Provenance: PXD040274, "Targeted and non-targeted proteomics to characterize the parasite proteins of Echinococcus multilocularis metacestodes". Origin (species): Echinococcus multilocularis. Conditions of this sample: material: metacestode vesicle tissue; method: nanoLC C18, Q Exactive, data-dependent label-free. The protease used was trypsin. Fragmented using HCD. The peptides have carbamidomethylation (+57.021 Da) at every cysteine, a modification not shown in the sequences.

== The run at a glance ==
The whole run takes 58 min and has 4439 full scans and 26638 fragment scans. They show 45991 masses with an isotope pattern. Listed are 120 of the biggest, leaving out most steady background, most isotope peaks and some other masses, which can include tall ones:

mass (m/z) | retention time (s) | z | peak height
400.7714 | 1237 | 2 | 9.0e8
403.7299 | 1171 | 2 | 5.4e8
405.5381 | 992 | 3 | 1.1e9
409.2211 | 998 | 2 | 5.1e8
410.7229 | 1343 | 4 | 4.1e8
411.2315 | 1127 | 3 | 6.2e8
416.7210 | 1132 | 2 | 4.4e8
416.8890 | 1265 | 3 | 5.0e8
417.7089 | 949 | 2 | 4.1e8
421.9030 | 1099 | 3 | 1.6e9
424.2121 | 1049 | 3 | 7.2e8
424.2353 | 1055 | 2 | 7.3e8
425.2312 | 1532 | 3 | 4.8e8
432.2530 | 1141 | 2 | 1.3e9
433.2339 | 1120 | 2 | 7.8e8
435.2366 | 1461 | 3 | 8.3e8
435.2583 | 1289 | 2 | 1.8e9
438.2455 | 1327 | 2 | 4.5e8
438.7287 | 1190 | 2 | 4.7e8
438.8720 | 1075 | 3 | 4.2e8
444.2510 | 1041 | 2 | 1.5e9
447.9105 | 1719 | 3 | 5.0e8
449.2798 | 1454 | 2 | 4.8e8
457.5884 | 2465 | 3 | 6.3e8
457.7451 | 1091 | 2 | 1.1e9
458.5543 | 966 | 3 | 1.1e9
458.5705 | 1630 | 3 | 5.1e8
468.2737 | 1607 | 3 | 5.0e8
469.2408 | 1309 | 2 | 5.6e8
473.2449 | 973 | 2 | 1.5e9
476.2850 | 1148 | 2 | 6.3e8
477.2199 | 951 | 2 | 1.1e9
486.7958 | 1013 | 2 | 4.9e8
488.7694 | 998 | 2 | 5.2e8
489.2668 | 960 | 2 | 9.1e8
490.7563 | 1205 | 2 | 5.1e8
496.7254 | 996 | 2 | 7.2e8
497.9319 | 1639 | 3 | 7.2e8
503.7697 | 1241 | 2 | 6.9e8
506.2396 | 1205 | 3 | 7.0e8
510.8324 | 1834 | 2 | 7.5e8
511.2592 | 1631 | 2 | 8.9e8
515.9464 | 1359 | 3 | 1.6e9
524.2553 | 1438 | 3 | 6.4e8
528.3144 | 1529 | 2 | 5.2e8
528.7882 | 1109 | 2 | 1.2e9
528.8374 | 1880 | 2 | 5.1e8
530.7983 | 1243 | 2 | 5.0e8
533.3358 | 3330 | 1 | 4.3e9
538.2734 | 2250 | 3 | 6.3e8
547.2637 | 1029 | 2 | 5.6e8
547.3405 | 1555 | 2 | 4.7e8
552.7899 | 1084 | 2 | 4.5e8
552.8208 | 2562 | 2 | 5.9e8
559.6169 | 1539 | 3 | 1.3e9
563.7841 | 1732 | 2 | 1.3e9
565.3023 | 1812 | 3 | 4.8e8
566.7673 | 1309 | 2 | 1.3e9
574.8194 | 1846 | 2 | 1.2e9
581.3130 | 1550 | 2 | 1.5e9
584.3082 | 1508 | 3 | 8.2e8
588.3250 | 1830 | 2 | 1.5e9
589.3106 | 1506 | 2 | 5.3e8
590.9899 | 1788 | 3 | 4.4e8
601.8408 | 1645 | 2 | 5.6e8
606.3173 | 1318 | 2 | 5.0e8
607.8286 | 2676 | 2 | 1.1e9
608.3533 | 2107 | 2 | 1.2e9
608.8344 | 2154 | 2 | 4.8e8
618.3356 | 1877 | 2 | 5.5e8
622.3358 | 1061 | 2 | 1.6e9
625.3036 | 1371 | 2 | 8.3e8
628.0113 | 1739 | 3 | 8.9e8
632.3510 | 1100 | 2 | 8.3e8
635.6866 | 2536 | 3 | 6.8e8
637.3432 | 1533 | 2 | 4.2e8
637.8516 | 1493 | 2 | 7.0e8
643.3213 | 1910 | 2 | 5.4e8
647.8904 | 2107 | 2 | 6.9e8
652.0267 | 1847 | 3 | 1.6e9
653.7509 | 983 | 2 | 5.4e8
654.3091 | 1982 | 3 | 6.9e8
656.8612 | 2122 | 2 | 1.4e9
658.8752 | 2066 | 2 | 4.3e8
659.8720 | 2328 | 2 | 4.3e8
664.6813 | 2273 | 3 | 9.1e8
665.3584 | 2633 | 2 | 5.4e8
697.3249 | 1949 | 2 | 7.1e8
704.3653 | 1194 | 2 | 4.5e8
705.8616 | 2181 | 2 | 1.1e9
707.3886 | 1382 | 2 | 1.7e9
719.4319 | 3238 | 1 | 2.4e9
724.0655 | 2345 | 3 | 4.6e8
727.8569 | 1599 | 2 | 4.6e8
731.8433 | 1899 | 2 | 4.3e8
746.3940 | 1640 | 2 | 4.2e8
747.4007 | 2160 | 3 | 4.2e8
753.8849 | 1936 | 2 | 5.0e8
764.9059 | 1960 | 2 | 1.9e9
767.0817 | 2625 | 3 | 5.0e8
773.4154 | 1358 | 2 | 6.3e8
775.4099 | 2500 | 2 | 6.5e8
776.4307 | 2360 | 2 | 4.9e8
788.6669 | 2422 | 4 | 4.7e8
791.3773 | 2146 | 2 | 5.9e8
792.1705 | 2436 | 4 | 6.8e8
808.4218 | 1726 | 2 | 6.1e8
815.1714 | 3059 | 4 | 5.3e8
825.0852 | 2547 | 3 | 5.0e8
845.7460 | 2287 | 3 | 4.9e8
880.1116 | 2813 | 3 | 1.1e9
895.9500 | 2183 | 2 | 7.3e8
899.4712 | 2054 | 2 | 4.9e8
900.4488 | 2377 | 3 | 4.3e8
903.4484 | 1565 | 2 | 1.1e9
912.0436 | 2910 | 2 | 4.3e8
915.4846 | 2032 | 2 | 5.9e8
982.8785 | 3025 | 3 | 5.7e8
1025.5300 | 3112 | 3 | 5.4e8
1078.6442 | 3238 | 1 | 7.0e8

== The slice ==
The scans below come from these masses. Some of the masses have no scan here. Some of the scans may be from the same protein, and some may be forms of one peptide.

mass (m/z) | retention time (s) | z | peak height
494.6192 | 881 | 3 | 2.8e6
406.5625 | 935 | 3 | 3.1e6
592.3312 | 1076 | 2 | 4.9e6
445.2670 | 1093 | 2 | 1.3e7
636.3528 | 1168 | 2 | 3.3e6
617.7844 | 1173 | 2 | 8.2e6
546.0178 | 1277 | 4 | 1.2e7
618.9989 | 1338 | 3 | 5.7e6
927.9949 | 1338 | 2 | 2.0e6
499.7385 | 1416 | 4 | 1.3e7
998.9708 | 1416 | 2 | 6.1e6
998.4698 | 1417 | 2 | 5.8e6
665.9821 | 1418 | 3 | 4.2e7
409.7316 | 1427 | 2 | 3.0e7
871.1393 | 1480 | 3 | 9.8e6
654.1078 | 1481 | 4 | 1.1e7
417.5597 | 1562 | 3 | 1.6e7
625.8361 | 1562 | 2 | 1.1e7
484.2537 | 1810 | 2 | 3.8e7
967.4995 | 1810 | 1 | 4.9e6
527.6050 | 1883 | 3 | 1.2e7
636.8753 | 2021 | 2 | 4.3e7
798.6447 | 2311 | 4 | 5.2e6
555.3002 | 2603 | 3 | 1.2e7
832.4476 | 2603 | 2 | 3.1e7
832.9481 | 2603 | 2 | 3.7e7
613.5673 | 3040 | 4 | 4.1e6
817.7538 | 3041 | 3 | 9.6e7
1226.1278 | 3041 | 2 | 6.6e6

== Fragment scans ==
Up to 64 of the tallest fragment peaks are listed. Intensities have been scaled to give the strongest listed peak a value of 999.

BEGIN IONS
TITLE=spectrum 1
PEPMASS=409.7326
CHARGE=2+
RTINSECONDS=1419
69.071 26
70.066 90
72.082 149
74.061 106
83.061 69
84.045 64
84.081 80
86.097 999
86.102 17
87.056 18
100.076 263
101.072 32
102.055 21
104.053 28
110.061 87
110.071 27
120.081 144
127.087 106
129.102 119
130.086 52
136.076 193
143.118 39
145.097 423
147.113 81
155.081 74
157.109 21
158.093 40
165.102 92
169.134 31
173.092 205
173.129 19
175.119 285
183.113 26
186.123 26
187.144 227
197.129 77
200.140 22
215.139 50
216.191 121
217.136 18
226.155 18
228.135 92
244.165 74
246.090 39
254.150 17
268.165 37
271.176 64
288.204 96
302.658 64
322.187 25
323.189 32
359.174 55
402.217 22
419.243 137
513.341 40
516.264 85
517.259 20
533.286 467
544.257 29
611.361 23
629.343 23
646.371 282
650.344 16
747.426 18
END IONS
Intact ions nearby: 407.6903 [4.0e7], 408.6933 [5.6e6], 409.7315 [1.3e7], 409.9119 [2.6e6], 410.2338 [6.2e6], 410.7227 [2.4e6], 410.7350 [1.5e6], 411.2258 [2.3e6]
First choice: ATLNMLR
Est. probability: 0.99
Alternative assignments: nothing close
Source protein: Large ribosomal subunit protein uL30 (EmuJ_001122900, A0A068YJL4)
Peak assignments: immonium T at 74.06; immonium L/I at 86.10; immonium N at 87.06; immonium M at 104.05; a2+ at 145.10; b2-H2O+ at 155.08; y1-H2O+ at 157.11; y1-NH3+ at 158.09; b2+ at 173.09; y1+ at 175.12; internal-TL-CO at 187.14; internal-TL-H2O at 197.13; internal-LN-CO at 200.14; internal-TL at 215.14; internal-LN at 228.14; internal-NM at 246.09; b3-H2O+ at 268.17; y2-NH3+ at 271.18; y2+ at 288.20; internal-LNM at 359.17; y3-NH3+ at 402.22; y3+ at 419.24; y4-NH3+ at 516.26; y4+ at 533.29; y5-NH3+ at 629.34; y5+ at 646.37; y6+ at 747.43

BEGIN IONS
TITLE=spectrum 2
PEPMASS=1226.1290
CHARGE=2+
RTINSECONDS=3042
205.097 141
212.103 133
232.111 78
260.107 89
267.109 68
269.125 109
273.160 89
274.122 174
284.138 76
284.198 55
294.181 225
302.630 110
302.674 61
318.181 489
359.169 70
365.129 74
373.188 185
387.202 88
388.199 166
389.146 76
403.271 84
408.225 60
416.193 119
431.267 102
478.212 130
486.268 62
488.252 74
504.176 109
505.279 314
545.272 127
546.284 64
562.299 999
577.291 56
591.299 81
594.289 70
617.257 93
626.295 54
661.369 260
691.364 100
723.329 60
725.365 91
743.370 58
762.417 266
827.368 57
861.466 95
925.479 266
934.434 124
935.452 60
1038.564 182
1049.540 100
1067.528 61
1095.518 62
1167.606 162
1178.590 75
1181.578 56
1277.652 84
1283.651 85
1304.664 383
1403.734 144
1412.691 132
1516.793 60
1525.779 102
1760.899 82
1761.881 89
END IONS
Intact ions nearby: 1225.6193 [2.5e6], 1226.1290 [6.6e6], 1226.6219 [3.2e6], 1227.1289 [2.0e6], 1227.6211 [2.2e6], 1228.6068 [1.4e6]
First choice: FGILCVEDLVHEIYTVGPNFK picked at isotope +1
Est. probability: 0.99
Alternative assignments: nothing close
Source protein: Large ribosomal subunit protein uL30 (EmuJ_001122900, A0A068YJL4)
Peak assignments: b2+ at 205.10; internal-PN at 212.10; internal-CV-CO at 232.11; internal-CV at 260.11; internal-HE at 267.11; internal-GPN at 269.13; internal-LC at 274.12; internal-GIL at 284.20; y2+ at 294.18; b3+ at 318.18; internal-PNF at 359.17; internal-LCV at 373.19; a4+ at 403.27; y3+ at 408.23; internal-GPNF at 416.19; b4+ at 431.27; y4-NH3+ at 488.25; internal-CVED at 504.18; y4+ at 505.28; y5-NH3+ at 545.27; y5+ at 562.30; b5+ at 591.30; y6+ at 661.37; y7+ at 762.42; y8+ at 925.48; b8+ at 934.43; y9+ at 1038.56; y10+ at 1167.61; b11+ at 1283.65; y11+ at 1304.66; y12+ at 1403.73; b12+ at 1412.69; b13+ at 1525.78; y15+ at 1760.90

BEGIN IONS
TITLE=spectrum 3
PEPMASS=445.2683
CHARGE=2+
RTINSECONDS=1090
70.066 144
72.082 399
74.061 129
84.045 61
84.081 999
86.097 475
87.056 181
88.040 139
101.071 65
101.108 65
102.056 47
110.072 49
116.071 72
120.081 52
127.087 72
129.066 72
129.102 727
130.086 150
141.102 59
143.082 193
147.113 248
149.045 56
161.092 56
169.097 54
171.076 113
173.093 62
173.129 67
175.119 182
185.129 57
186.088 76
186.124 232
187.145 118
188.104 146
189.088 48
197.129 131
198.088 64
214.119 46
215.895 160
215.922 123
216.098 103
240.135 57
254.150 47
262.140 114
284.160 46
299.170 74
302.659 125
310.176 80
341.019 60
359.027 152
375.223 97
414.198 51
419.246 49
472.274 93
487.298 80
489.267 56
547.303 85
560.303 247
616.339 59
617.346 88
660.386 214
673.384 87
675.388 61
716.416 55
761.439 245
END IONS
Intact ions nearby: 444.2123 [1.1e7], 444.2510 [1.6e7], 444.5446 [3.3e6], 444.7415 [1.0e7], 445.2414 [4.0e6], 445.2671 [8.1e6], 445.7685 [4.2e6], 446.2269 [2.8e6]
First choice: KTLQLMR
Est. probability: 0.99
Alternative assignments: nothing close
Source protein: Large ribosomal subunit protein uL30 (EmuJ_001122900, A0A068YJL4)
Peak assignments: immonium T at 74.06; immonium Q-NH3 at 84.05; immonium K-NH3 at 84.08; immonium L/I at 86.10; immonium Q at 101.07; a1+ at 101.11; y1+ at 175.12; y3+ at 419.25; y4+ at 547.30; y5+ at 660.39; y6+ at 761.44

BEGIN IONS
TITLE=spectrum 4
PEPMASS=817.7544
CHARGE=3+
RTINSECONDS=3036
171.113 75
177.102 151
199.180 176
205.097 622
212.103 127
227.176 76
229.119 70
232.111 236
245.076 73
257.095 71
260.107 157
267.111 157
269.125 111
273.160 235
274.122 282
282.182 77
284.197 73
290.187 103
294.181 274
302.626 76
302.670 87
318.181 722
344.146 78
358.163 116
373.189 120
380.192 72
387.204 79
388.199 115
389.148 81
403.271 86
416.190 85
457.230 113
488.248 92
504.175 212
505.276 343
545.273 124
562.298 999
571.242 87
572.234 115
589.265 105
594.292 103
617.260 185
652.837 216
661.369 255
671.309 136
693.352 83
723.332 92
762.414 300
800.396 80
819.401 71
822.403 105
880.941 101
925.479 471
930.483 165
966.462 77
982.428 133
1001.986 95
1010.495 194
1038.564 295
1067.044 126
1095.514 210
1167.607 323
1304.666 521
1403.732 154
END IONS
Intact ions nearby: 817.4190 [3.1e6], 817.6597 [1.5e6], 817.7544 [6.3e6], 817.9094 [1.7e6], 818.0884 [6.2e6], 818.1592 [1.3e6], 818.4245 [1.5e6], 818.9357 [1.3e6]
First choice: FGILCVEDLVHEIYTVGPNFK picked at isotope +1
Est. probability: 0.99
Alternative assignments: nothing close
Source protein: Large ribosomal subunit protein uL30 (EmuJ_001122900, A0A068YJL4)
Peak assignments: internal-GI at 171.11; a2+ at 177.10; internal-IL-CO at 199.18; b2+ at 205.10; internal-PN at 212.10; internal-IL at 227.18; internal-VE at 229.12; internal-CV-CO at 232.11; internal-ED at 245.08; internal-CV at 260.11; internal-HE at 267.11; internal-GPN at 269.13; internal-LC at 274.12; internal-GIL at 284.20; a3+ at 290.19; y2+ at 294.18; b3+ at 318.18; internal-VED at 344.15; internal-EDL at 358.16; internal-LCV at 373.19; internal-HEI at 380.19; internal-ILC at 387.20; internal-CVE at 389.15; internal-GPNF at 416.19; internal-VEDL at 457.23; y4-NH3+ at 488.25; internal-CVED at 504.18; y4+ at 505.28; y5-NH3+ at 545.27; y5+ at 562.30; y11++ at 652.84; y6+ at 661.37; y7+ at 762.41; b7+ at 819.40; y15++ at 880.94; y8+ at 925.48; y16++ at 930.48; y17-NH3++ at 1001.99; y17++ at 1010.50; y9+ at 1038.56; y18++ at 1067.04; y10+ at 1167.61; y11+ at 1304.67; y12+ at 1403.73

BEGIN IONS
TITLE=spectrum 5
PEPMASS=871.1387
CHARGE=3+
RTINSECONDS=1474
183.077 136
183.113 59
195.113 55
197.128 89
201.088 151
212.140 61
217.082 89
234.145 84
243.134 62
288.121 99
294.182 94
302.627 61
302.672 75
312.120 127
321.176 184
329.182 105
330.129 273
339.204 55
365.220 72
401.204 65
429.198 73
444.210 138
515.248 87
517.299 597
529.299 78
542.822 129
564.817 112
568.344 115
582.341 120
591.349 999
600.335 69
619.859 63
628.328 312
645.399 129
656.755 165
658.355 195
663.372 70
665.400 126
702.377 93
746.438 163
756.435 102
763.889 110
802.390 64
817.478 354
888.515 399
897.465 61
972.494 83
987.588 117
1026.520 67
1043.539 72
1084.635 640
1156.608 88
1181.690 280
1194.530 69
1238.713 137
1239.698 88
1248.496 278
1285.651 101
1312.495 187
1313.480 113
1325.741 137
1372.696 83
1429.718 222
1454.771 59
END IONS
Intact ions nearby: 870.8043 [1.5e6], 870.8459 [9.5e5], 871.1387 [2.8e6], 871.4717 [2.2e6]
First choice: KAEDALKTDALESGPPVAATKPVSSK picked at isotope +1
Est. probability: 0.99
Alternative assignments: nothing close
Source protein: Large ribosomal subunit protein uL30 (EmuJ_001122900, A0A068YJL4)
Peak assignments: internal-AE-H2O at 183.08; b2-NH3+ at 183.11; internal-PP at 195.11; internal-PV at 197.13; internal-AE at 201.09; internal-TD at 217.08; y2+ at 234.15; internal-LE at 243.13; internal-TDA at 288.12; internal-PPV at 294.18; y3+ at 321.18; b3+ at 329.18; internal-PVAA at 339.20; internal-PPVA at 365.22; internal-TDAL at 401.20; internal-EDAL at 429.20; b4+ at 444.21; b5+ at 515.25; y5+ at 517.30; y11++ at 542.82; internal-PVAATK at 568.34; y12-H2O++ at 582.34; y12++ at 591.35; a6+ at 600.34; y13++ at 619.86; b6+ at 628.33; y6+ at 645.40; y14++ at 663.37; y7+ at 746.44; b15++ at 763.89; y8+ at 817.48; y9+ at 888.52; b18++ at 897.47; b9+ at 972.49; y10+ at 987.59; b10-NH3+ at 1026.52; b10+ at 1043.54; y11+ at 1084.64; y12+ at 1181.69; y13+ at 1238.71; b12+ at 1285.65; y14+ at 1325.74; b13+ at 1372.70; b14+ at 1429.72; y15+ at 1454.77

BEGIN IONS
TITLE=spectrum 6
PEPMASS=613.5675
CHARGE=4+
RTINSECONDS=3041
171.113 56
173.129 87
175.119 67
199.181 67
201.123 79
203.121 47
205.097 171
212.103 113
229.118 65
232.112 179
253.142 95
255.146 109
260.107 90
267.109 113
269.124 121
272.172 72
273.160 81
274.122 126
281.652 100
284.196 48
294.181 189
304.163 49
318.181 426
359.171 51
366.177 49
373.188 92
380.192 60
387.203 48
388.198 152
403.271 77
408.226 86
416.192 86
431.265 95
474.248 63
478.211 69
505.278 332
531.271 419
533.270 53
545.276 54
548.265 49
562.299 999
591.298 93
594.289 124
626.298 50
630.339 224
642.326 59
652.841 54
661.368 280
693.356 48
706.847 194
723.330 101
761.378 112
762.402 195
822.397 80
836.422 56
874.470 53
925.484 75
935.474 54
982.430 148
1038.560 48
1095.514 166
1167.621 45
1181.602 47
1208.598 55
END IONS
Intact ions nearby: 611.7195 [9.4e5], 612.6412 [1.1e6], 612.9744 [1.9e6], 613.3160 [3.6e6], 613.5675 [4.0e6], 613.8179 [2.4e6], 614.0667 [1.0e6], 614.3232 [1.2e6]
First choice: FGILCVEDLVHEIYTVGPNFK picked at isotope +1
Est. probability: 0.99
Alternative assignments: nothing close
Source protein: Large ribosomal subunit protein uL30 (EmuJ_001122900, A0A068YJL4)
Peak assignments: internal-GI at 171.11; internal-TV-CO at 173.13; internal-TV at 201.12; b2+ at 205.10; internal-PN at 212.10; internal-VE at 229.12; internal-CV-CO at 232.11; y4++ at 253.14; internal-CV at 260.11; internal-HE at 267.11; internal-GPN at 269.12; internal-LC at 274.12; y5++ at 281.65; internal-GIL at 284.20; y2+ at 294.18; b3+ at 318.18; internal-PNF at 359.17; internal-VHE at 366.18; internal-LCV at 373.19; internal-HEI at 380.19; a4+ at 403.27; y3+ at 408.23; internal-GPNF at 416.19; b4+ at 431.27; y4+ at 505.28; y5-NH3+ at 545.28; y5+ at 562.30; b5+ at 591.30; b11++ at 642.33; y11++ at 652.84; y6+ at 661.37; b12++ at 706.85; y8+ at 925.48; y9+ at 1038.56

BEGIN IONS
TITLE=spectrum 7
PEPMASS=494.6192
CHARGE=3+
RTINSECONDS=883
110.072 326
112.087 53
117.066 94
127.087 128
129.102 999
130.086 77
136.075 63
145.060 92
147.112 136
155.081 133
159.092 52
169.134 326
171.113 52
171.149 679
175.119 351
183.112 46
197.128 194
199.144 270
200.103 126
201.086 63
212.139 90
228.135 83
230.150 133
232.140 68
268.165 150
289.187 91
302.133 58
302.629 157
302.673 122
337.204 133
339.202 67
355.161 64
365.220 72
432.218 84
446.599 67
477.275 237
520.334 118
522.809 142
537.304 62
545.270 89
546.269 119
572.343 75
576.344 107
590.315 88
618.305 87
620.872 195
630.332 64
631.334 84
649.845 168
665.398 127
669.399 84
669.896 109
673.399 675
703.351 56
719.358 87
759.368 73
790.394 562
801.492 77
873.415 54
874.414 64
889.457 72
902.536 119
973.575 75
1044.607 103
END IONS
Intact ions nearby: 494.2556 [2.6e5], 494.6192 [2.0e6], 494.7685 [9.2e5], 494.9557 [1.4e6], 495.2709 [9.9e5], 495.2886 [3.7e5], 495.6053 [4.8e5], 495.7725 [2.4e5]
First choice: SGPPVAATKPVSSKR
Est. probability: 0.99
Alternative assignments: nothing close
Source protein: Large ribosomal subunit protein uL30 (EmuJ_001122900, A0A068YJL4)
Peak assignments: immonium R-NH3 at 112.09; a2+ at 117.07; b2+ at 145.06; y1+ at 175.12; internal-PVA at 268.17; y6++ at 337.20; internal-PVAA at 339.20; y13+++ at 446.60; y4+ at 477.28; y10++ at 522.81; internal-PPVAAT at 537.30; y11++ at 572.34; y5+ at 576.34; b13++ at 590.32; y12++ at 620.87; y13++ at 669.40; y13++ isotope at 669.90; y6+ at 673.40; y7+ at 801.49; y8+ at 902.54; y9+ at 973.58; y10+ at 1044.61

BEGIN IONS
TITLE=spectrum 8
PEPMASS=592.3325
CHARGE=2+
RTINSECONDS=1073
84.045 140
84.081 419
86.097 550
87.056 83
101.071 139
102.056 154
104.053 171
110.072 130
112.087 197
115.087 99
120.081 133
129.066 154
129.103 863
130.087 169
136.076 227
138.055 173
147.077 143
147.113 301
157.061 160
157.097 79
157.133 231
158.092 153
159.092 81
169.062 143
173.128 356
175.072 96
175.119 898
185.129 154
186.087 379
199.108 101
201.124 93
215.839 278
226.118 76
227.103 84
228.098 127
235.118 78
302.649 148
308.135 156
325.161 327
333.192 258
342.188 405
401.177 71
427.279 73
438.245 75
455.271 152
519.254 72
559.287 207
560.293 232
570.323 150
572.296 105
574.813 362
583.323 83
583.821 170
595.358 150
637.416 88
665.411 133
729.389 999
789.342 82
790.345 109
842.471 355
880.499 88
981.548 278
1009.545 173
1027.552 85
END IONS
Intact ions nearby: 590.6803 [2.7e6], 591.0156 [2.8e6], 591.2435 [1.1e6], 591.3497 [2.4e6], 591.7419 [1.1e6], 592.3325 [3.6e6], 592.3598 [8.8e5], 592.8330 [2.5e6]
First choice: GQRLPLTNER
Est. probability: 0.99
Alternative assignments: nothing close
Source protein: Large ribosomal subunit protein uL30 (EmuJ_001122900, A0A068YJL4)
Peak assignments: immonium E-H2O at 84.05; immonium L/I at 86.10; immonium N at 87.06; immonium Q at 101.07; immonium E at 102.06; immonium R-NH3 at 112.09; a2+ at 158.09; b2-NH3+ at 169.06; y1+ at 175.12; b2+ at 186.09; b3-NH3+ at 325.16; b3+ at 342.19; y3-NH3+ at 401.18; a4+ at 427.28; b4-NH3+ at 438.25; b4+ at 455.27; y4+ at 519.25; precursor-H2O++ at 583.32; precursor-NH3++ at 583.82; a6+ at 637.42; b6+ at 665.41; y6+ at 729.39; y7+ at 842.47; b8+ at 880.50; y8-NH3+ at 981.55; b9+ at 1009.55

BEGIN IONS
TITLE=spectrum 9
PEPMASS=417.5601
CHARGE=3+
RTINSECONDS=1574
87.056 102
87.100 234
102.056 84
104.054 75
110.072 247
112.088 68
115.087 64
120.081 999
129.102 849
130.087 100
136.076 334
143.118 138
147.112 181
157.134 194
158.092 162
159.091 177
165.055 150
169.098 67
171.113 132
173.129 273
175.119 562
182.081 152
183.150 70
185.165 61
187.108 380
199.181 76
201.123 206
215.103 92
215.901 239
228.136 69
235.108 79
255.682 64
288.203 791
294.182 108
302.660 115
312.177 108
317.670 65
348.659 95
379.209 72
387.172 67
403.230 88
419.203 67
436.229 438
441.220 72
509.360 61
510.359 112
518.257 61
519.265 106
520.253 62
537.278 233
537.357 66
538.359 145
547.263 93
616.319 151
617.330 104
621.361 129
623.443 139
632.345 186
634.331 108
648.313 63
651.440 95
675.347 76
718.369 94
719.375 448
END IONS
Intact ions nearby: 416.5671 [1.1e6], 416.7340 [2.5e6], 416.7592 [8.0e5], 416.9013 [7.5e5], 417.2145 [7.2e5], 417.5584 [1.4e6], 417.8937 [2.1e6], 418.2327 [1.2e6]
First choice: FKLNNPTGGFR
Est. probability: 0.99
Alternative assignments: nothing close
Source protein: Large ribosomal subunit protein uL30 (EmuJ_001122900, A0A068YJL4)
Peak assignments: immonium N at 87.06; immonium R-NH3 at 112.09; immonium F at 120.08; y1-NH3+ at 158.09; y1+ at 175.12; y6++ at 317.67; y3+ at 379.21; y4-NH3+ at 419.20; y4+ at 436.23; y5-H2O+ at 519.27; y5-NH3+ at 520.25; y5+ at 537.28; y6-H2O+ at 616.32; y6+ at 634.33

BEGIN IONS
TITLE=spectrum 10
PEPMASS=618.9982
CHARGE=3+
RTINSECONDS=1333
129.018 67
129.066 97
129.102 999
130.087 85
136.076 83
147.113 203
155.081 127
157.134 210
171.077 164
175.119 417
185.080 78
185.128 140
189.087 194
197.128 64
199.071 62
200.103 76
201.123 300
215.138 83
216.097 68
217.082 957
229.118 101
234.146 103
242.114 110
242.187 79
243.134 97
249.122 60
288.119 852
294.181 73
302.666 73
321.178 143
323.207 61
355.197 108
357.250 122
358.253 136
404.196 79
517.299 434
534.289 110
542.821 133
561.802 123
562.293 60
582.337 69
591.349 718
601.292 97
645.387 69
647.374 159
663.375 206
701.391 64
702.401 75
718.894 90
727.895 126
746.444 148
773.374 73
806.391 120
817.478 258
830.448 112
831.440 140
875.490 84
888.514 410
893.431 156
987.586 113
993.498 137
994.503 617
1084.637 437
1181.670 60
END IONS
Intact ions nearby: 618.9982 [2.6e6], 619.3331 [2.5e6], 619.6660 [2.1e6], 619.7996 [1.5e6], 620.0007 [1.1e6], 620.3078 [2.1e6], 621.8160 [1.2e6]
First choice: TDALESGPPVAATKPVSSK
Est. probability: 0.99
Alternative assignments: nothing close
Source protein: Large ribosomal subunit protein uL30 (EmuJ_001122900, A0A068YJL4)
Peak assignments: y1-H2O+ at 129.10; y1-NH3+ at 130.09; y1+ at 147.11; internal-GP at 155.08; internal-AL-CO at 157.13; internal-AL at 185.13; a2+ at 189.09; internal-PV at 197.13; b2-H2O+ at 199.07; internal-LE-CO at 215.14; b2+ at 217.08; y2+ at 234.15; internal-SGP at 242.11; internal-LE at 243.13; b3+ at 288.12; internal-PPV at 294.18; y3+ at 321.18; y5+ at 517.30; y11++ at 542.82; y12-H2O++ at 582.34; y12++ at 591.35; y6+ at 645.39; y14++ at 663.38; y15-H2O++ at 718.89; y15++ at 727.90; y7+ at 746.44; y8+ at 817.48; y9+ at 888.51; y10+ at 987.59; y11+ at 1084.64

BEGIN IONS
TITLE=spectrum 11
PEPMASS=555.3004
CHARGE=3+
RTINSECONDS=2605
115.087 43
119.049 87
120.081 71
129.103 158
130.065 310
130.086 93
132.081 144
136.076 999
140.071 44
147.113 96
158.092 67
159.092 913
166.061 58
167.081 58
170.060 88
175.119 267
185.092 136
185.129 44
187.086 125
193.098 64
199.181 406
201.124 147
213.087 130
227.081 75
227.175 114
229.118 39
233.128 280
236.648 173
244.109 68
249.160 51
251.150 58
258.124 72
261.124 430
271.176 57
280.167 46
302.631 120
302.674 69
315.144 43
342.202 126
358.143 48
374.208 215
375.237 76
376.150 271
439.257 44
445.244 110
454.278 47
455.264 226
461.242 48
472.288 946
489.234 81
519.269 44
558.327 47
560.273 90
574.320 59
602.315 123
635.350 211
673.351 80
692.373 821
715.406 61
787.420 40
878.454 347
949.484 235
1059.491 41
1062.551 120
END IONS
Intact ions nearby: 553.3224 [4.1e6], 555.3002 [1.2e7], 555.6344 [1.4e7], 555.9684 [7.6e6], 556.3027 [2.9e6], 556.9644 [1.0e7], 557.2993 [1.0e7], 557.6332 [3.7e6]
First choice: LIDPYIAWGYPSLR
Est. probability: 0.99
Alternative assignments: nothing close
Source protein: Large ribosomal subunit protein uL30 (EmuJ_001122900, A0A068YJL4)
Peak assignments: immonium Y at 136.08; y1-NH3+ at 158.09; immonium W at 159.09; internal-PS-H2O at 167.08; y1+ at 175.12; internal-PS at 185.09; internal-IA at 185.13; a2+ at 199.18; internal-SL at 201.12; internal-DP at 213.09; b2+ at 227.18; internal-ID at 229.12; internal-PY-CO at 233.13; y4++ at 236.65; internal-WG at 244.11; internal-AW at 258.12; internal-PY at 261.12; y2-NH3+ at 271.18; internal-AWG at 315.14; b3+ at 342.20; internal-PYI at 374.21; y3+ at 375.24; internal-DPY at 376.15; b4+ at 439.26; internal-PYIA at 445.24; y4-H2O+ at 454.28; y4-NH3+ at 455.26; internal-YPSL at 461.24; y4+ at 472.29; internal-IDPY at 489.23; a5+ at 574.32; b5+ at 602.32; y5+ at 635.35; y6+ at 692.37; b6+ at 715.41; y7+ at 878.45; y8+ at 949.48

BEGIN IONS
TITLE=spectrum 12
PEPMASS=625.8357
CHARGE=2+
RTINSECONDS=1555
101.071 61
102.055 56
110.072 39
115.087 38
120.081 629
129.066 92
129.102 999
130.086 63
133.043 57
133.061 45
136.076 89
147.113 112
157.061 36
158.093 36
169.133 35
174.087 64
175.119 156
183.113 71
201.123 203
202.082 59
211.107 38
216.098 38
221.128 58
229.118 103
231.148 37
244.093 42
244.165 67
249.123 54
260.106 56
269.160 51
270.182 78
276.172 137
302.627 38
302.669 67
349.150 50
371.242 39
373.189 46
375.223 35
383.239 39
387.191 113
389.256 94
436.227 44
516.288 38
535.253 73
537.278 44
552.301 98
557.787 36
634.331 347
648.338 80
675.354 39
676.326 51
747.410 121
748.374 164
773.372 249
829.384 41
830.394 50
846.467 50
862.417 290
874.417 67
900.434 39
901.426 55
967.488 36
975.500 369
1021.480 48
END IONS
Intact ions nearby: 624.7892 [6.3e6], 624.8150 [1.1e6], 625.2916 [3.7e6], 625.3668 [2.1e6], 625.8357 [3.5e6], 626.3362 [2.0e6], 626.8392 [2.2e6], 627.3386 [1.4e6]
The same neutral mass as scan 9, in a different charge state and at about the same time. Shared peaks include that scan's y1+, y4+, y5+ and y6+.
First choice: FKLNNPTGGFR
Est. probability: 0.99
Alternative assignments: nothing close
Source protein: Large ribosomal subunit protein uL30 (EmuJ_001122900, A0A068YJL4)
Peak assignments: immonium F at 120.08; y1-NH3+ at 158.09; y1+ at 175.12; internal-TGG at 216.10; b2+ at 276.17; b3-H2O+ at 371.24; b3+ at 389.26; y4+ at 436.23; y5+ at 537.28; y10++ at 552.30; y6+ at 634.33; y7+ at 748.37; y8+ at 862.42; y9+ at 975.50
Likely also present: GADCVVLCVEK (2+), giving b2+ at 129.07; y1+ at 147.11; b3+ at 244.09; y3+ at 375.22; y4+ at 535.25; y5+ at 648.34; y6+ at 747.41

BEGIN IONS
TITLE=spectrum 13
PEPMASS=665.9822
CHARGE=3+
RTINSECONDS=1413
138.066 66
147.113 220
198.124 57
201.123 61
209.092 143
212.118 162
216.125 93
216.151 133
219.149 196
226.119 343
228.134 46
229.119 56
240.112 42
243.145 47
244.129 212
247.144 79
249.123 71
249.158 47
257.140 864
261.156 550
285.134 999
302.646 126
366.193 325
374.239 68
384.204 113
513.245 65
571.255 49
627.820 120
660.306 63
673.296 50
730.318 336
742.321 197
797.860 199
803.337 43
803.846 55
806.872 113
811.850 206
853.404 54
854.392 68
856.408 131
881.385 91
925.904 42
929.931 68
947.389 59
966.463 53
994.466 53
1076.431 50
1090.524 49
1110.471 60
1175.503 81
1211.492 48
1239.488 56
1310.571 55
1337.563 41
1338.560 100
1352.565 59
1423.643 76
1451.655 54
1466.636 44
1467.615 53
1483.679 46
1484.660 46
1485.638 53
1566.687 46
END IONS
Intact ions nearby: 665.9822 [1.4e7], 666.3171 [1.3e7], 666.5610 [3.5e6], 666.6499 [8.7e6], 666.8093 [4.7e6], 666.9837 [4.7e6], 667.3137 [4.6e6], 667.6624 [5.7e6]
First choice: HFVEGGDFGNRENYINK
Est. probability: 0.99
Alternative assignments: nothing close
Source protein: Large ribosomal subunit protein uL30 (EmuJ_001122900, A0A068YJL4)
Peak assignments: y1+ at 147.11; internal-VE-CO at 201.12; internal-FV-CO at 219.15; internal-IN at 228.13; internal-VE at 229.12; y2-H2O+ at 243.15; y2-NH3+ at 244.13; internal-FV at 247.14; a2+ at 257.14; y2+ at 261.16; b2+ at 285.13; b3-H2O+ at 366.19; y3+ at 374.24; b3+ at 384.20; b4+ at 513.25; y10++ at 627.82; precursor-NH3+++ at 660.31; b12++ at 673.30; b13++ at 730.32; b7+ at 742.32; y14-H2O++ at 797.86; b14-NH3++ at 803.34; b14-NH3++ isotope at 803.85; y14++ at 806.87; b14++ at 811.85; y15++ at 856.41; y16++ at 929.93; y9-NH3+ at 1090.52; y13+ at 1483.68

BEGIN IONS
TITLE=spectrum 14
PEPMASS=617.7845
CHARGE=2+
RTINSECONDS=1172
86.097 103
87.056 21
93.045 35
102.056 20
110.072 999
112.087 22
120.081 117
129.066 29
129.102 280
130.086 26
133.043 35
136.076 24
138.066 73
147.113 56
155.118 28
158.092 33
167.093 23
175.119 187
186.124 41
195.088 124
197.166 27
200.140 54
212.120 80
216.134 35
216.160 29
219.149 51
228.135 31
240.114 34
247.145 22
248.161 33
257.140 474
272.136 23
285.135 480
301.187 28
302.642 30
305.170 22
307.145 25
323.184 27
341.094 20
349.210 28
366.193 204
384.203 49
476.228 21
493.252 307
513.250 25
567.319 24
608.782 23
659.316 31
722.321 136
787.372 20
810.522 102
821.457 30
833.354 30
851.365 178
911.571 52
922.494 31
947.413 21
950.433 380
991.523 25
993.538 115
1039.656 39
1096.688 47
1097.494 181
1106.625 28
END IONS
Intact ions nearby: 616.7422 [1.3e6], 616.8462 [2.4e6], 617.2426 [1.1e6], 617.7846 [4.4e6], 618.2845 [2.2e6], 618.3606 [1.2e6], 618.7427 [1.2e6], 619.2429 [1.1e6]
Against scan 13, the neutral mass is about 761.37 Da lighter. Shared peaks include that scan's b2+, b3+ and b4+. Shifted by that mass: scan 13's y13+ to 722.32 (y7+ here).
First choice: HFVEGGDFGNR
Est. probability: 0.99
Alternative assignments: nothing close
Source protein: Large ribosomal subunit protein uL30 (EmuJ_001122900, A0A068YJL4)
Peak assignments: immonium N at 87.06; immonium E at 102.06; immonium H at 110.07; immonium R-NH3 at 112.09; immonium F at 120.08; y1-NH3+ at 158.09; y1+ at 175.12; internal-FV-CO at 219.15; internal-FV at 247.15; a2+ at 257.14; y2-NH3+ at 272.14; b2+ at 285.14; b3-H2O+ at 366.19; b3+ at 384.20; y4-NH3+ at 476.23; y4+ at 493.25; b4+ at 513.25; precursor-H2O++ at 608.78; y7+ at 722.32; y8-H2O+ at 833.35; y8+ at 851.37; y9+ at 950.43; y10+ at 1097.49

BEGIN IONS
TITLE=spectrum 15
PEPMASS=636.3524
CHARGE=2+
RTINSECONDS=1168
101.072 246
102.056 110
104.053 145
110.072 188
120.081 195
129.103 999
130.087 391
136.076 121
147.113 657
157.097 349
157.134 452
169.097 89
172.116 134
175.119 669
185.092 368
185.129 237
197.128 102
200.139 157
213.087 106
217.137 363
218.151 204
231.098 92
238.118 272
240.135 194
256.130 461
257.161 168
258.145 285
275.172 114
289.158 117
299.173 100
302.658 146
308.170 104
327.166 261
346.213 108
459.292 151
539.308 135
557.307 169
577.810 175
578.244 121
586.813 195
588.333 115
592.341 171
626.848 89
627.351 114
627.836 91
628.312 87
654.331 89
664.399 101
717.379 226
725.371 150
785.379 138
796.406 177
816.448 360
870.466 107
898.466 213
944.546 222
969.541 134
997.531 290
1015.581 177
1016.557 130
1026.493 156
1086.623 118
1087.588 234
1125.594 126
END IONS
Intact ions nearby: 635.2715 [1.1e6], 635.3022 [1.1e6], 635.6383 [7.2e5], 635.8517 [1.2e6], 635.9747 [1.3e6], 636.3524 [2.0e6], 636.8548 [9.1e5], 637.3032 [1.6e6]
First choice: SPAAKVEELGAAK picked at isotope +1
Est. probability: 0.99
Alternative assignments: nothing close
Source protein: Large ribosomal subunit protein uL30 (EmuJ_001122900, A0A068YJL4)
Peak assignments: immonium E at 102.06; y1-H2O+ at 129.10; y1-NH3+ at 130.09; y1+ at 147.11; a2+ at 157.10; b2+ at 185.09; y2-H2O+ at 200.14; y2+ at 218.15; b3-H2O+ at 238.12; internal-PAA at 240.14; b3+ at 256.13; a4+ at 299.17; b4+ at 327.17; y4+ at 346.21; y5+ at 459.29; y6+ at 588.33; y12++ at 592.34; precursor-H2O++ at 626.85; precursor-H2O++ isotope at 627.35; y7+ at 717.38; y8+ at 816.45; y9+ at 944.55; y10+ at 1015.58; y11+ at 1086.62

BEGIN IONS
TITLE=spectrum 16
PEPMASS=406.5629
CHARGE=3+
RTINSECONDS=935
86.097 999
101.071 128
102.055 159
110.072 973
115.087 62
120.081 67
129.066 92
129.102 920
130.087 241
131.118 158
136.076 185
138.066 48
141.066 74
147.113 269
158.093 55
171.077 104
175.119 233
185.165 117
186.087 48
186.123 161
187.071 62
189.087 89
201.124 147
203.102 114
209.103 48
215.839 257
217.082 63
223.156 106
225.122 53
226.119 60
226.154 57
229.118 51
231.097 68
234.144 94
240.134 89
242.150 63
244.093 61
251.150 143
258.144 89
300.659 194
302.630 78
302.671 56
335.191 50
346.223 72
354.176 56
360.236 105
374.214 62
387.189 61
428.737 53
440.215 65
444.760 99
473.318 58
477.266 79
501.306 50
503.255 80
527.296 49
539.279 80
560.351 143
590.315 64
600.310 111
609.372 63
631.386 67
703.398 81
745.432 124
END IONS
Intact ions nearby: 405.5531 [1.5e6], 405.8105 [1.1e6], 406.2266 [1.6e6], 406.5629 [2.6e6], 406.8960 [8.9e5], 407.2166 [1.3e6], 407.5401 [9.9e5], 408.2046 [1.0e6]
First choice: TDIGKLGEEKK
Est. probability: 0.99
Alternative assignments: nothing close
Source protein: Large ribosomal subunit protein uL30 (EmuJ_001122900, A0A068YJL4)
Peak assignments: immonium L/I at 86.10; immonium E at 102.06; y1-H2O+ at 129.10; y1-NH3+ at 130.09; y1+ at 147.11; a2+ at 189.09; b2+ at 217.08; b5++ at 258.14; b4+ at 387.19; y8++ at 444.76; y9++ at 501.31; y5+ at 590.32; y6+ at 703.40

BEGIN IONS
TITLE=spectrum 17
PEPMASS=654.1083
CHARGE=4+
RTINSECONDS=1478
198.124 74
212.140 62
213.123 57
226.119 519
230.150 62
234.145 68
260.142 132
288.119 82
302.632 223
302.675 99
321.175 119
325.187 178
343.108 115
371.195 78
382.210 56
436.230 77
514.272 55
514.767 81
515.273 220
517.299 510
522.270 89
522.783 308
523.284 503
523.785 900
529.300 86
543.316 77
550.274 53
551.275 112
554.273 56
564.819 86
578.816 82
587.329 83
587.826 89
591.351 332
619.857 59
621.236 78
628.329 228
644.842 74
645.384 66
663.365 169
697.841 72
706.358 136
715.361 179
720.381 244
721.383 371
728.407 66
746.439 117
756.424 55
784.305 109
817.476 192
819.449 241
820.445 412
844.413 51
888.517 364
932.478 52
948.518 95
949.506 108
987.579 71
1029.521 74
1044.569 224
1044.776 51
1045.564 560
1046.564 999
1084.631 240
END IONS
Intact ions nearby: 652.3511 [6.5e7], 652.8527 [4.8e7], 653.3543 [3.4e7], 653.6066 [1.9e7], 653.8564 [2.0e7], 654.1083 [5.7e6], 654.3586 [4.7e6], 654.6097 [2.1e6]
First choice: KAEDALKTDALESGPPVAATKPVSSK picked at isotope +3
Est. probability: 0.99
Alternative assignments: nothing close
Source protein: Large ribosomal subunit protein uL30 (EmuJ_001122900, A0A068YJL4)
Peak assignments: y2+ at 234.15; internal-TDA at 288.12; y3+ at 321.18; internal-PVSS at 371.20; y5+ at 517.30; b10++ at 522.27; b11++ at 578.82; y12++ at 591.35; y13++ at 619.86; b6+ at 628.33; y6+ at 645.38; y14++ at 663.37; b14-H2O++ at 706.36; b14++ at 715.36; y7+ at 746.44; b7+ at 756.42; y8+ at 817.48; y9+ at 888.52; y10+ at 987.58; y11+ at 1084.63

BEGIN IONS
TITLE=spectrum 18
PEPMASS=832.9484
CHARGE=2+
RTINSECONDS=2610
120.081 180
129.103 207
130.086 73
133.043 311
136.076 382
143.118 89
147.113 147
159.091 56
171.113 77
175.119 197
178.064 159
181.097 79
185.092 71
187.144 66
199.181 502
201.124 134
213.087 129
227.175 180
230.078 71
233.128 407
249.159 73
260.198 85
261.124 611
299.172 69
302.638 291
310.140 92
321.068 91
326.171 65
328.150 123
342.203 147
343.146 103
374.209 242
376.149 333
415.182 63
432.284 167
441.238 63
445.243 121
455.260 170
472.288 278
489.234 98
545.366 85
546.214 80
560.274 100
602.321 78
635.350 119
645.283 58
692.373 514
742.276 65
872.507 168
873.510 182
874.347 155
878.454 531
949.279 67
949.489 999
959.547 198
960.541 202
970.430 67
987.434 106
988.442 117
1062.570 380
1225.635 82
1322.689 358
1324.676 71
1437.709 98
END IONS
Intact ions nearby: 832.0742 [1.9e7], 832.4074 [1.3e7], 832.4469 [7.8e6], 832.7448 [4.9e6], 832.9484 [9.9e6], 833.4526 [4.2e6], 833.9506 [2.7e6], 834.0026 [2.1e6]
First choice: LIDPYIAWGYPSLR picked at isotope +1
Est. probability: 0.99
Alternative assignments: nothing close
Source protein: Large ribosomal subunit protein uL30 (EmuJ_001122900, A0A068YJL4)
Peak assignments: immonium Y at 136.08; immonium W at 159.09; y1+ at 175.12; internal-PS at 185.09; a2+ at 199.18; internal-SL at 201.12; internal-DP at 213.09; b2+ at 227.18; internal-PY-CO at 233.13; internal-PY at 261.12; internal-IDP at 326.17; b3+ at 342.20; internal-PYI at 374.21; internal-DPY at 376.15; internal-PYIA at 445.24; y4-NH3+ at 455.26; y4+ at 472.29; internal-IDPY at 489.23; b5+ at 602.32; y5+ at 635.35; y6+ at 692.37; y7+ at 878.45; y8+ at 949.49; y9+ at 1062.57; y10+ at 1225.64; y11+ at 1322.69; y12+ at 1437.71

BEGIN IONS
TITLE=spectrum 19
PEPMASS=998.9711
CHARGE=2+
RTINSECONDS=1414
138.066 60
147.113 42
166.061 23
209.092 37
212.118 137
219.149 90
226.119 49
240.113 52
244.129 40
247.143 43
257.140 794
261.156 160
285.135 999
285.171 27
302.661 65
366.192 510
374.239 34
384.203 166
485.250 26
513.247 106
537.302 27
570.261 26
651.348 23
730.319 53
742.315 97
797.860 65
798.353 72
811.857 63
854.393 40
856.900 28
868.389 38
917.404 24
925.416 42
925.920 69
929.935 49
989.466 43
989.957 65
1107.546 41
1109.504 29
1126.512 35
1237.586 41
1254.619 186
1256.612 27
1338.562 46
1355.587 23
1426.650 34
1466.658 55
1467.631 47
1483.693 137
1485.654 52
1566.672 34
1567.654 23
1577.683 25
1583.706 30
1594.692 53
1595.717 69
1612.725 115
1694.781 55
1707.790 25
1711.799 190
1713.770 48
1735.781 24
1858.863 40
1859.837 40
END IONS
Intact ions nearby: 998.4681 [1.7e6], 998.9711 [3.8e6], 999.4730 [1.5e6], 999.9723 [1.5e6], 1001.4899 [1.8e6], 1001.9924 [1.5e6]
First choice: HFVEGGDFGNRENYINK picked at isotope +1
Est. probability: 0.99
Alternative assignments: nothing close
Source protein: Large ribosomal subunit protein uL30 (EmuJ_001122900, A0A068YJL4)
Peak assignments: y1+ at 147.11; internal-FV-CO at 219.15; y2-NH3+ at 244.13; internal-FV at 247.14; a2+ at 257.14; y2+ at 261.16; b2+ at 285.14; b3-H2O+ at 366.19; y3+ at 374.24; b3+ at 384.20; a4+ at 485.25; b4+ at 513.25; y4+ at 537.30; b5+ at 570.26; y5+ at 651.35; b13++ at 730.32; b7+ at 742.32; y14-H2O++ at 797.86; y14-NH3++ at 798.35; b14++ at 811.86; b15++ at 868.39; b16++ at 925.42; b16++ isotope at 925.92; y16++ at 929.94; precursor-H2O++ at 989.47; precursor-NH3++ at 989.96; y9+ at 1107.55; y10-NH3+ at 1237.59; y10+ at 1254.62; y12+ at 1426.65; y13-NH3+ at 1466.66; y13+ at 1483.69; y14-NH3+ at 1595.72; y14+ at 1612.73; y15-NH3+ at 1694.78; a15+ at 1707.79; y15+ at 1711.80; b15+ at 1735.78; y16+ at 1858.86

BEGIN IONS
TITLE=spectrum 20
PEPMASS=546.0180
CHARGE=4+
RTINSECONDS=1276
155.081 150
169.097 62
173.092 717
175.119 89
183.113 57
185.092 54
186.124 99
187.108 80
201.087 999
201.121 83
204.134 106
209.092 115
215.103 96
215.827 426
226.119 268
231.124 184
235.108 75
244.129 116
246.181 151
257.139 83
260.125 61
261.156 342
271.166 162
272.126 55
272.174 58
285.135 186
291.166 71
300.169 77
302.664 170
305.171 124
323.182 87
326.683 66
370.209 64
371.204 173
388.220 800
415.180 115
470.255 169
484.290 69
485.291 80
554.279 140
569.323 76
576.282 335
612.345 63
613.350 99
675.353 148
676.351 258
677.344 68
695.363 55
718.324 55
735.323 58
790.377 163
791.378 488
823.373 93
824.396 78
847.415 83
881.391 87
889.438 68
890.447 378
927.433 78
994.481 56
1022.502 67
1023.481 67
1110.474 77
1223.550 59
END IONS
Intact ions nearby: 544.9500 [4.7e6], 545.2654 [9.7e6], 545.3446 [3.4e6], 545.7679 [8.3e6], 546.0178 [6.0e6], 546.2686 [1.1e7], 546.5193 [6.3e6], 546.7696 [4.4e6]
Against scan 13, this peptide measures about 185.12 Da heavier. Recurring here: scan 13's y2+. Shifted by that mass: scan 13's b2+ to 470.26 (b4+ here), b3+ to 569.32 (b5+ here), b7+ to 927.43 (b9+ here).
First choice: GKHFVEGGDFGNRENYINK
Est. probability: 0.90
Alternative assignments: nothing close
Source protein: Large ribosomal subunit protein uL30 (EmuJ_001122900, A0A068YJL4)
Peak assignments: b2-NH3+ at 169.10; b2+ at 186.12; y2-NH3+ at 244.13; y2+ at 261.16; b3-H2O+ at 305.17; b3+ at 323.18; b4+ at 470.26; y9++ at 554.28; b5+ at 569.32; y15-H2O++ at 847.42; b9+ at 927.43

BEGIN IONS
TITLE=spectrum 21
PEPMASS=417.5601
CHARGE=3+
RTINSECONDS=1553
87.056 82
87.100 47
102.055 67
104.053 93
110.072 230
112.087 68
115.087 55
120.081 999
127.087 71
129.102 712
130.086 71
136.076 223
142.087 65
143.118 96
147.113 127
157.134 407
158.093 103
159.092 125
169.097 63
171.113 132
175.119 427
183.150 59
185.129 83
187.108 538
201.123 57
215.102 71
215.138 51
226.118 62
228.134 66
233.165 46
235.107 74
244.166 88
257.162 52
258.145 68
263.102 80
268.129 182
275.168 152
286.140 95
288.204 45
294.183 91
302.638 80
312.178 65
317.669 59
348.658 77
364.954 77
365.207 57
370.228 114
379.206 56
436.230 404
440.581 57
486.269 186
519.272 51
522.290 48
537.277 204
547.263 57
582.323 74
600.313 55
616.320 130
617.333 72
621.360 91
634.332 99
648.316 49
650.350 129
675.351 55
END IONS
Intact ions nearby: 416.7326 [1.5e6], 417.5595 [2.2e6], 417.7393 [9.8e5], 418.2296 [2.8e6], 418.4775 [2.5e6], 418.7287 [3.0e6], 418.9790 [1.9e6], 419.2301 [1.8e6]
Same precursor as scan 9 and at about the same time. Shared peaks include scan 9's y1+, y3+, y4+, y5+, y6+ and y6++.
First choice: FKLNNPTGGFR
Est. probability: 0.98
Alternative assignments: nothing close
Source protein: Large ribosomal subunit protein uL30 (EmuJ_001122900, A0A068YJL4)
Peak assignments: immonium N at 87.06; immonium R-NH3 at 112.09; immonium F at 120.08; y1-NH3+ at 158.09; y1+ at 175.12; y6++ at 317.67; y3+ at 379.21; y4+ at 436.23; b4-NH3+ at 486.27; y5-H2O+ at 519.27; y5+ at 537.28; b5-NH3+ at 600.31; y6-H2O+ at 616.32; y6+ at 634.33

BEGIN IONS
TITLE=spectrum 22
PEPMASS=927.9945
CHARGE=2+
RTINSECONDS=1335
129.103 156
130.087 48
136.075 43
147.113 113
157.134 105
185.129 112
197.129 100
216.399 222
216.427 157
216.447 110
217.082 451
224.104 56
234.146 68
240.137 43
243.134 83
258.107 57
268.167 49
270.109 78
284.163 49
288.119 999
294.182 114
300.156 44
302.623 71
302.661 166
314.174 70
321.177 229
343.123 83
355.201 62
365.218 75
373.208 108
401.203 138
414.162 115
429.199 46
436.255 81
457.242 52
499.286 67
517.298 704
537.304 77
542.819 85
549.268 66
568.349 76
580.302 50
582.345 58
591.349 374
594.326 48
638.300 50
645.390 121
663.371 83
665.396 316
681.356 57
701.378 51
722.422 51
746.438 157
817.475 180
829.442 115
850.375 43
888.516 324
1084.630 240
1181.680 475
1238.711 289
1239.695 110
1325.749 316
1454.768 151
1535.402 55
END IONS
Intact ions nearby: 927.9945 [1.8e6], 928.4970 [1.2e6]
The same neutral mass as scan 10, in a different charge state and at about the same time. Shared peaks include scan 10's y6+, y7+, y8+, y9+, y11+, y11++, y12++ and y14++.
First choice: TDALESGPPVAATKPVSSK
Est. probability: 0.99
Alternative assignments: nothing close
Source protein: Large ribosomal subunit protein uL30 (EmuJ_001122900, A0A068YJL4)
Peak assignments: y1-H2O+ at 129.10; y1-NH3+ at 130.09; y1+ at 147.11; internal-AL-CO at 157.13; internal-AL at 185.13; internal-PV at 197.13; b2+ at 217.08; y2+ at 234.15; internal-LE at 243.13; internal-PVA at 268.17; b3-H2O+ at 270.11; internal-PVS at 284.16; b3+ at 288.12; internal-PPV at 294.18; internal-DAL at 300.16; y3+ at 321.18; internal-PPVA at 365.22; a4+ at 373.21; b4+ at 401.20; internal-DALE at 429.20; y9-NH3++ at 436.26; y5-H2O+ at 499.29; y5+ at 517.30; internal-PPVAAT at 537.30; y11++ at 542.82; internal-PVAATK at 568.35; y12-H2O++ at 582.35; y12++ at 591.35; y6+ at 645.39; y14++ at 663.37; y7+ at 746.44; y8+ at 817.48; y9+ at 888.52; y11+ at 1084.63; y12+ at 1181.68; y13+ at 1238.71; y14+ at 1325.75; y15+ at 1454.77

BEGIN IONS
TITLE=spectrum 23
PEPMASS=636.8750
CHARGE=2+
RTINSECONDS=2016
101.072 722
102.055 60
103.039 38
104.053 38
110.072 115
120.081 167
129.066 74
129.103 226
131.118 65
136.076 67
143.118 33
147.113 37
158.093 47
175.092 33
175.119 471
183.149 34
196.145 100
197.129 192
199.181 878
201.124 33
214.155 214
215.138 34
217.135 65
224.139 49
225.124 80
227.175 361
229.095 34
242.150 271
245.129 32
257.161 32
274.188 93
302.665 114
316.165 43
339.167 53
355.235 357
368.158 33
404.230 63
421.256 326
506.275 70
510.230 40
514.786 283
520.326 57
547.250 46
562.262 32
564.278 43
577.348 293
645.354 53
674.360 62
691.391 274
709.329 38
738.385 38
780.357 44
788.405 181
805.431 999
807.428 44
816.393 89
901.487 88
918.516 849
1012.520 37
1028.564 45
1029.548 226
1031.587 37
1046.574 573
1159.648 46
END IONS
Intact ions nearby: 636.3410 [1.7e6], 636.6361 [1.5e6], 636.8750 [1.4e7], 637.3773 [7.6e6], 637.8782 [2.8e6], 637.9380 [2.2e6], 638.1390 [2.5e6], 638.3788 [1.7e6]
First choice: LLQINNGVFVR
Est. probability: 0.99
Alternative assignments: nothing close
Source protein: Large ribosomal subunit protein uL30 (EmuJ_001122900, A0A068YJL4)
Peak assignments: immonium Q at 101.07; immonium F at 120.08; y1-NH3+ at 158.09; y1+ at 175.12; a2+ at 199.18; internal-LQ-CO at 214.16; b2+ at 227.18; internal-NN at 229.10; internal-LQ at 242.15; y2-NH3+ at 257.16; y2+ at 274.19; b3+ at 355.24; y3-NH3+ at 404.23; y3+ at 421.26; y4+ at 520.33; y5+ at 577.35; y6-NH3+ at 674.36; y6+ at 691.39; y7-NH3+ at 788.41; y7+ at 805.43; y8-NH3+ at 901.49; y8+ at 918.52; y9-NH3+ at 1029.55; y9+ at 1046.57; y10+ at 1159.65

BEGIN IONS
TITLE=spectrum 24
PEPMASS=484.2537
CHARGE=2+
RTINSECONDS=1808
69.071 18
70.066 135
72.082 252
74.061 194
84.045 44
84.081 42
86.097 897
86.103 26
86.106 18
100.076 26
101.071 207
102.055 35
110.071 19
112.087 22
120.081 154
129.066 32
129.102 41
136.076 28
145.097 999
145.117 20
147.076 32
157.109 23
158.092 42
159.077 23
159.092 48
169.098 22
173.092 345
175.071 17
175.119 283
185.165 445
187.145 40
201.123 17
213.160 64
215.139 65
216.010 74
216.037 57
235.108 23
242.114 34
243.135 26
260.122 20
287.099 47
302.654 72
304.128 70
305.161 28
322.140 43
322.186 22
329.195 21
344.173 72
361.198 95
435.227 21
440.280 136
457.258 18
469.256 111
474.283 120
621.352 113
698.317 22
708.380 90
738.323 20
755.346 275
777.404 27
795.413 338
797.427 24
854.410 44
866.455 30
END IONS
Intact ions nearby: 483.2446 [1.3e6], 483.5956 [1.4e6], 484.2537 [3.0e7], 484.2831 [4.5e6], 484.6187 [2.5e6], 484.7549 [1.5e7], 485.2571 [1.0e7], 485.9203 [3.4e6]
First choice: TASSFLWR
Est. probability: 0.99
Alternative assignments: nothing close
Source protein: Large ribosomal subunit protein uL30 (EmuJ_001122900, A0A068YJL4)
Peak assignments: a1+ at 74.06; immonium L/I at 86.10; immonium R-NH3 at 112.09; immonium F at 120.08; a2+ at 145.10; internal-SS-CO at 147.08; y1-H2O+ at 157.11; y1-NH3+ at 158.09; internal-AS at 159.08; immonium W at 159.09; b2+ at 173.09; internal-SS at 175.07; y1+ at 175.12; internal-SF at 235.11; b3-H2O+ at 242.11; b3+ at 260.12; internal-SSF-H2O at 304.13; internal-SSF at 322.14; y2-NH3+ at 344.17; y2+ at 361.20; y3-NH3+ at 457.26; y3+ at 474.28; y4+ at 621.35; y5+ at 708.38; y6-H2O+ at 777.40; y6+ at 795.41; y7+ at 866.46

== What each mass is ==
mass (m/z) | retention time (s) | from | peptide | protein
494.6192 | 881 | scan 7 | SGPPVAATKPVSSKR | Large ribosomal subunit protein uL30 (A0A068YJL4)
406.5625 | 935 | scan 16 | TDIGKLGEEKK | Large ribosomal subunit protein uL30 (A0A068YJL4)
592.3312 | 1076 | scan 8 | GQRLPLTNER | Large ribosomal subunit protein uL30 (A0A068YJL4)
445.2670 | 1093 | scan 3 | KTLQLMR | Large ribosomal subunit protein uL30 (A0A068YJL4)
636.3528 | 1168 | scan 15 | SPAAKVEELGAAK picked at isotope +1 | Large ribosomal subunit protein uL30 (A0A068YJL4)
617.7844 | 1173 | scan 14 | HFVEGGDFGNR | Large ribosomal subunit protein uL30 (A0A068YJL4)
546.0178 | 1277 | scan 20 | GKHFVEGGDFGNRENYINK | Large ribosomal subunit protein uL30 (A0A068YJL4)
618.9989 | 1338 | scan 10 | TDALESGPPVAATKPVSSK | Large ribosomal subunit protein uL30 (A0A068YJL4)
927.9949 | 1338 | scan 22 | TDALESGPPVAATKPVSSK | Large ribosomal subunit protein uL30 (A0A068YJL4)
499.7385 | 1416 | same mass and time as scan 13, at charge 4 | HFVEGGDFGNRENYINK | Large ribosomal subunit protein uL30 (A0A068YJL4)
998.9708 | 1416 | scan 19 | HFVEGGDFGNRENYINK picked at isotope +1 | Large ribosomal subunit protein uL30 (A0A068YJL4)
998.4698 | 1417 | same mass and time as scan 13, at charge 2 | HFVEGGDFGNRENYINK | Large ribosomal subunit protein uL30 (A0A068YJL4)
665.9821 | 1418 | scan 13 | HFVEGGDFGNRENYINK | Large ribosomal subunit protein uL30 (A0A068YJL4)
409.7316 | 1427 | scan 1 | ATLNMLR | Large ribosomal subunit protein uL30 (A0A068YJL4)
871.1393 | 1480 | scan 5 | KAEDALKTDALESGPPVAATKPVSSK picked at isotope +1 | Large ribosomal subunit protein uL30 (A0A068YJL4)
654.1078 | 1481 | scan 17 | KAEDALKTDALESGPPVAATKPVSSK picked at isotope +3 | Large ribosomal subunit protein uL30 (A0A068YJL4)
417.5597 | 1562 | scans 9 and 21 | FKLNNPTGGFR | Large ribosomal subunit protein uL30 (A0A068YJL4)
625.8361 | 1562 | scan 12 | FKLNNPTGGFR | Large ribosomal subunit protein uL30 (A0A068YJL4)
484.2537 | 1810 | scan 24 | TASSFLWR | Large ribosomal subunit protein uL30 (A0A068YJL4)
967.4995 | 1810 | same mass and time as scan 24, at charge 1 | TASSFLWR | Large ribosomal subunit protein uL30 (A0A068YJL4)
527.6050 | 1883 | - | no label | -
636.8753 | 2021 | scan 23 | LLQINNGVFVR | Large ribosomal subunit protein uL30 (A0A068YJL4)
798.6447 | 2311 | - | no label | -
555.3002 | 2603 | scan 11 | LIDPYIAWGYPSLR | Large ribosomal subunit protein uL30 (A0A068YJL4)
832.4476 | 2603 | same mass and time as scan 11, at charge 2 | LIDPYIAWGYPSLR | Large ribosomal subunit protein uL30 (A0A068YJL4)
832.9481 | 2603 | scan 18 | LIDPYIAWGYPSLR picked at isotope +1 | Large ribosomal subunit protein uL30 (A0A068YJL4)
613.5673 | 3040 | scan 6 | FGILCVEDLVHEIYTVGPNFK picked at isotope +1 | Large ribosomal subunit protein uL30 (A0A068YJL4)
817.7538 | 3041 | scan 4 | FGILCVEDLVHEIYTVGPNFK picked at isotope +1 | Large ribosomal subunit protein uL30 (A0A068YJL4)
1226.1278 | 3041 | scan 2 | FGILCVEDLVHEIYTVGPNFK picked at isotope +1 | Large ribosomal subunit protein uL30 (A0A068YJL4)

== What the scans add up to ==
- Scans 1, 2, 3, 4, 5, 6, 7, 8, 9, 10, 11, 12, 13, 14, 15, 16, 17, 18, 19, 20, 21, 22, 23 and 24: 16 peptides of Large ribosomal subunit protein uL30 (EmuJ_001122900, A0A068YJL4). These scans cover residues 6-32, 47-59, 74-84, 191-208, 212-232, 248-257, 265-304 and 307-325 of its 331 residues.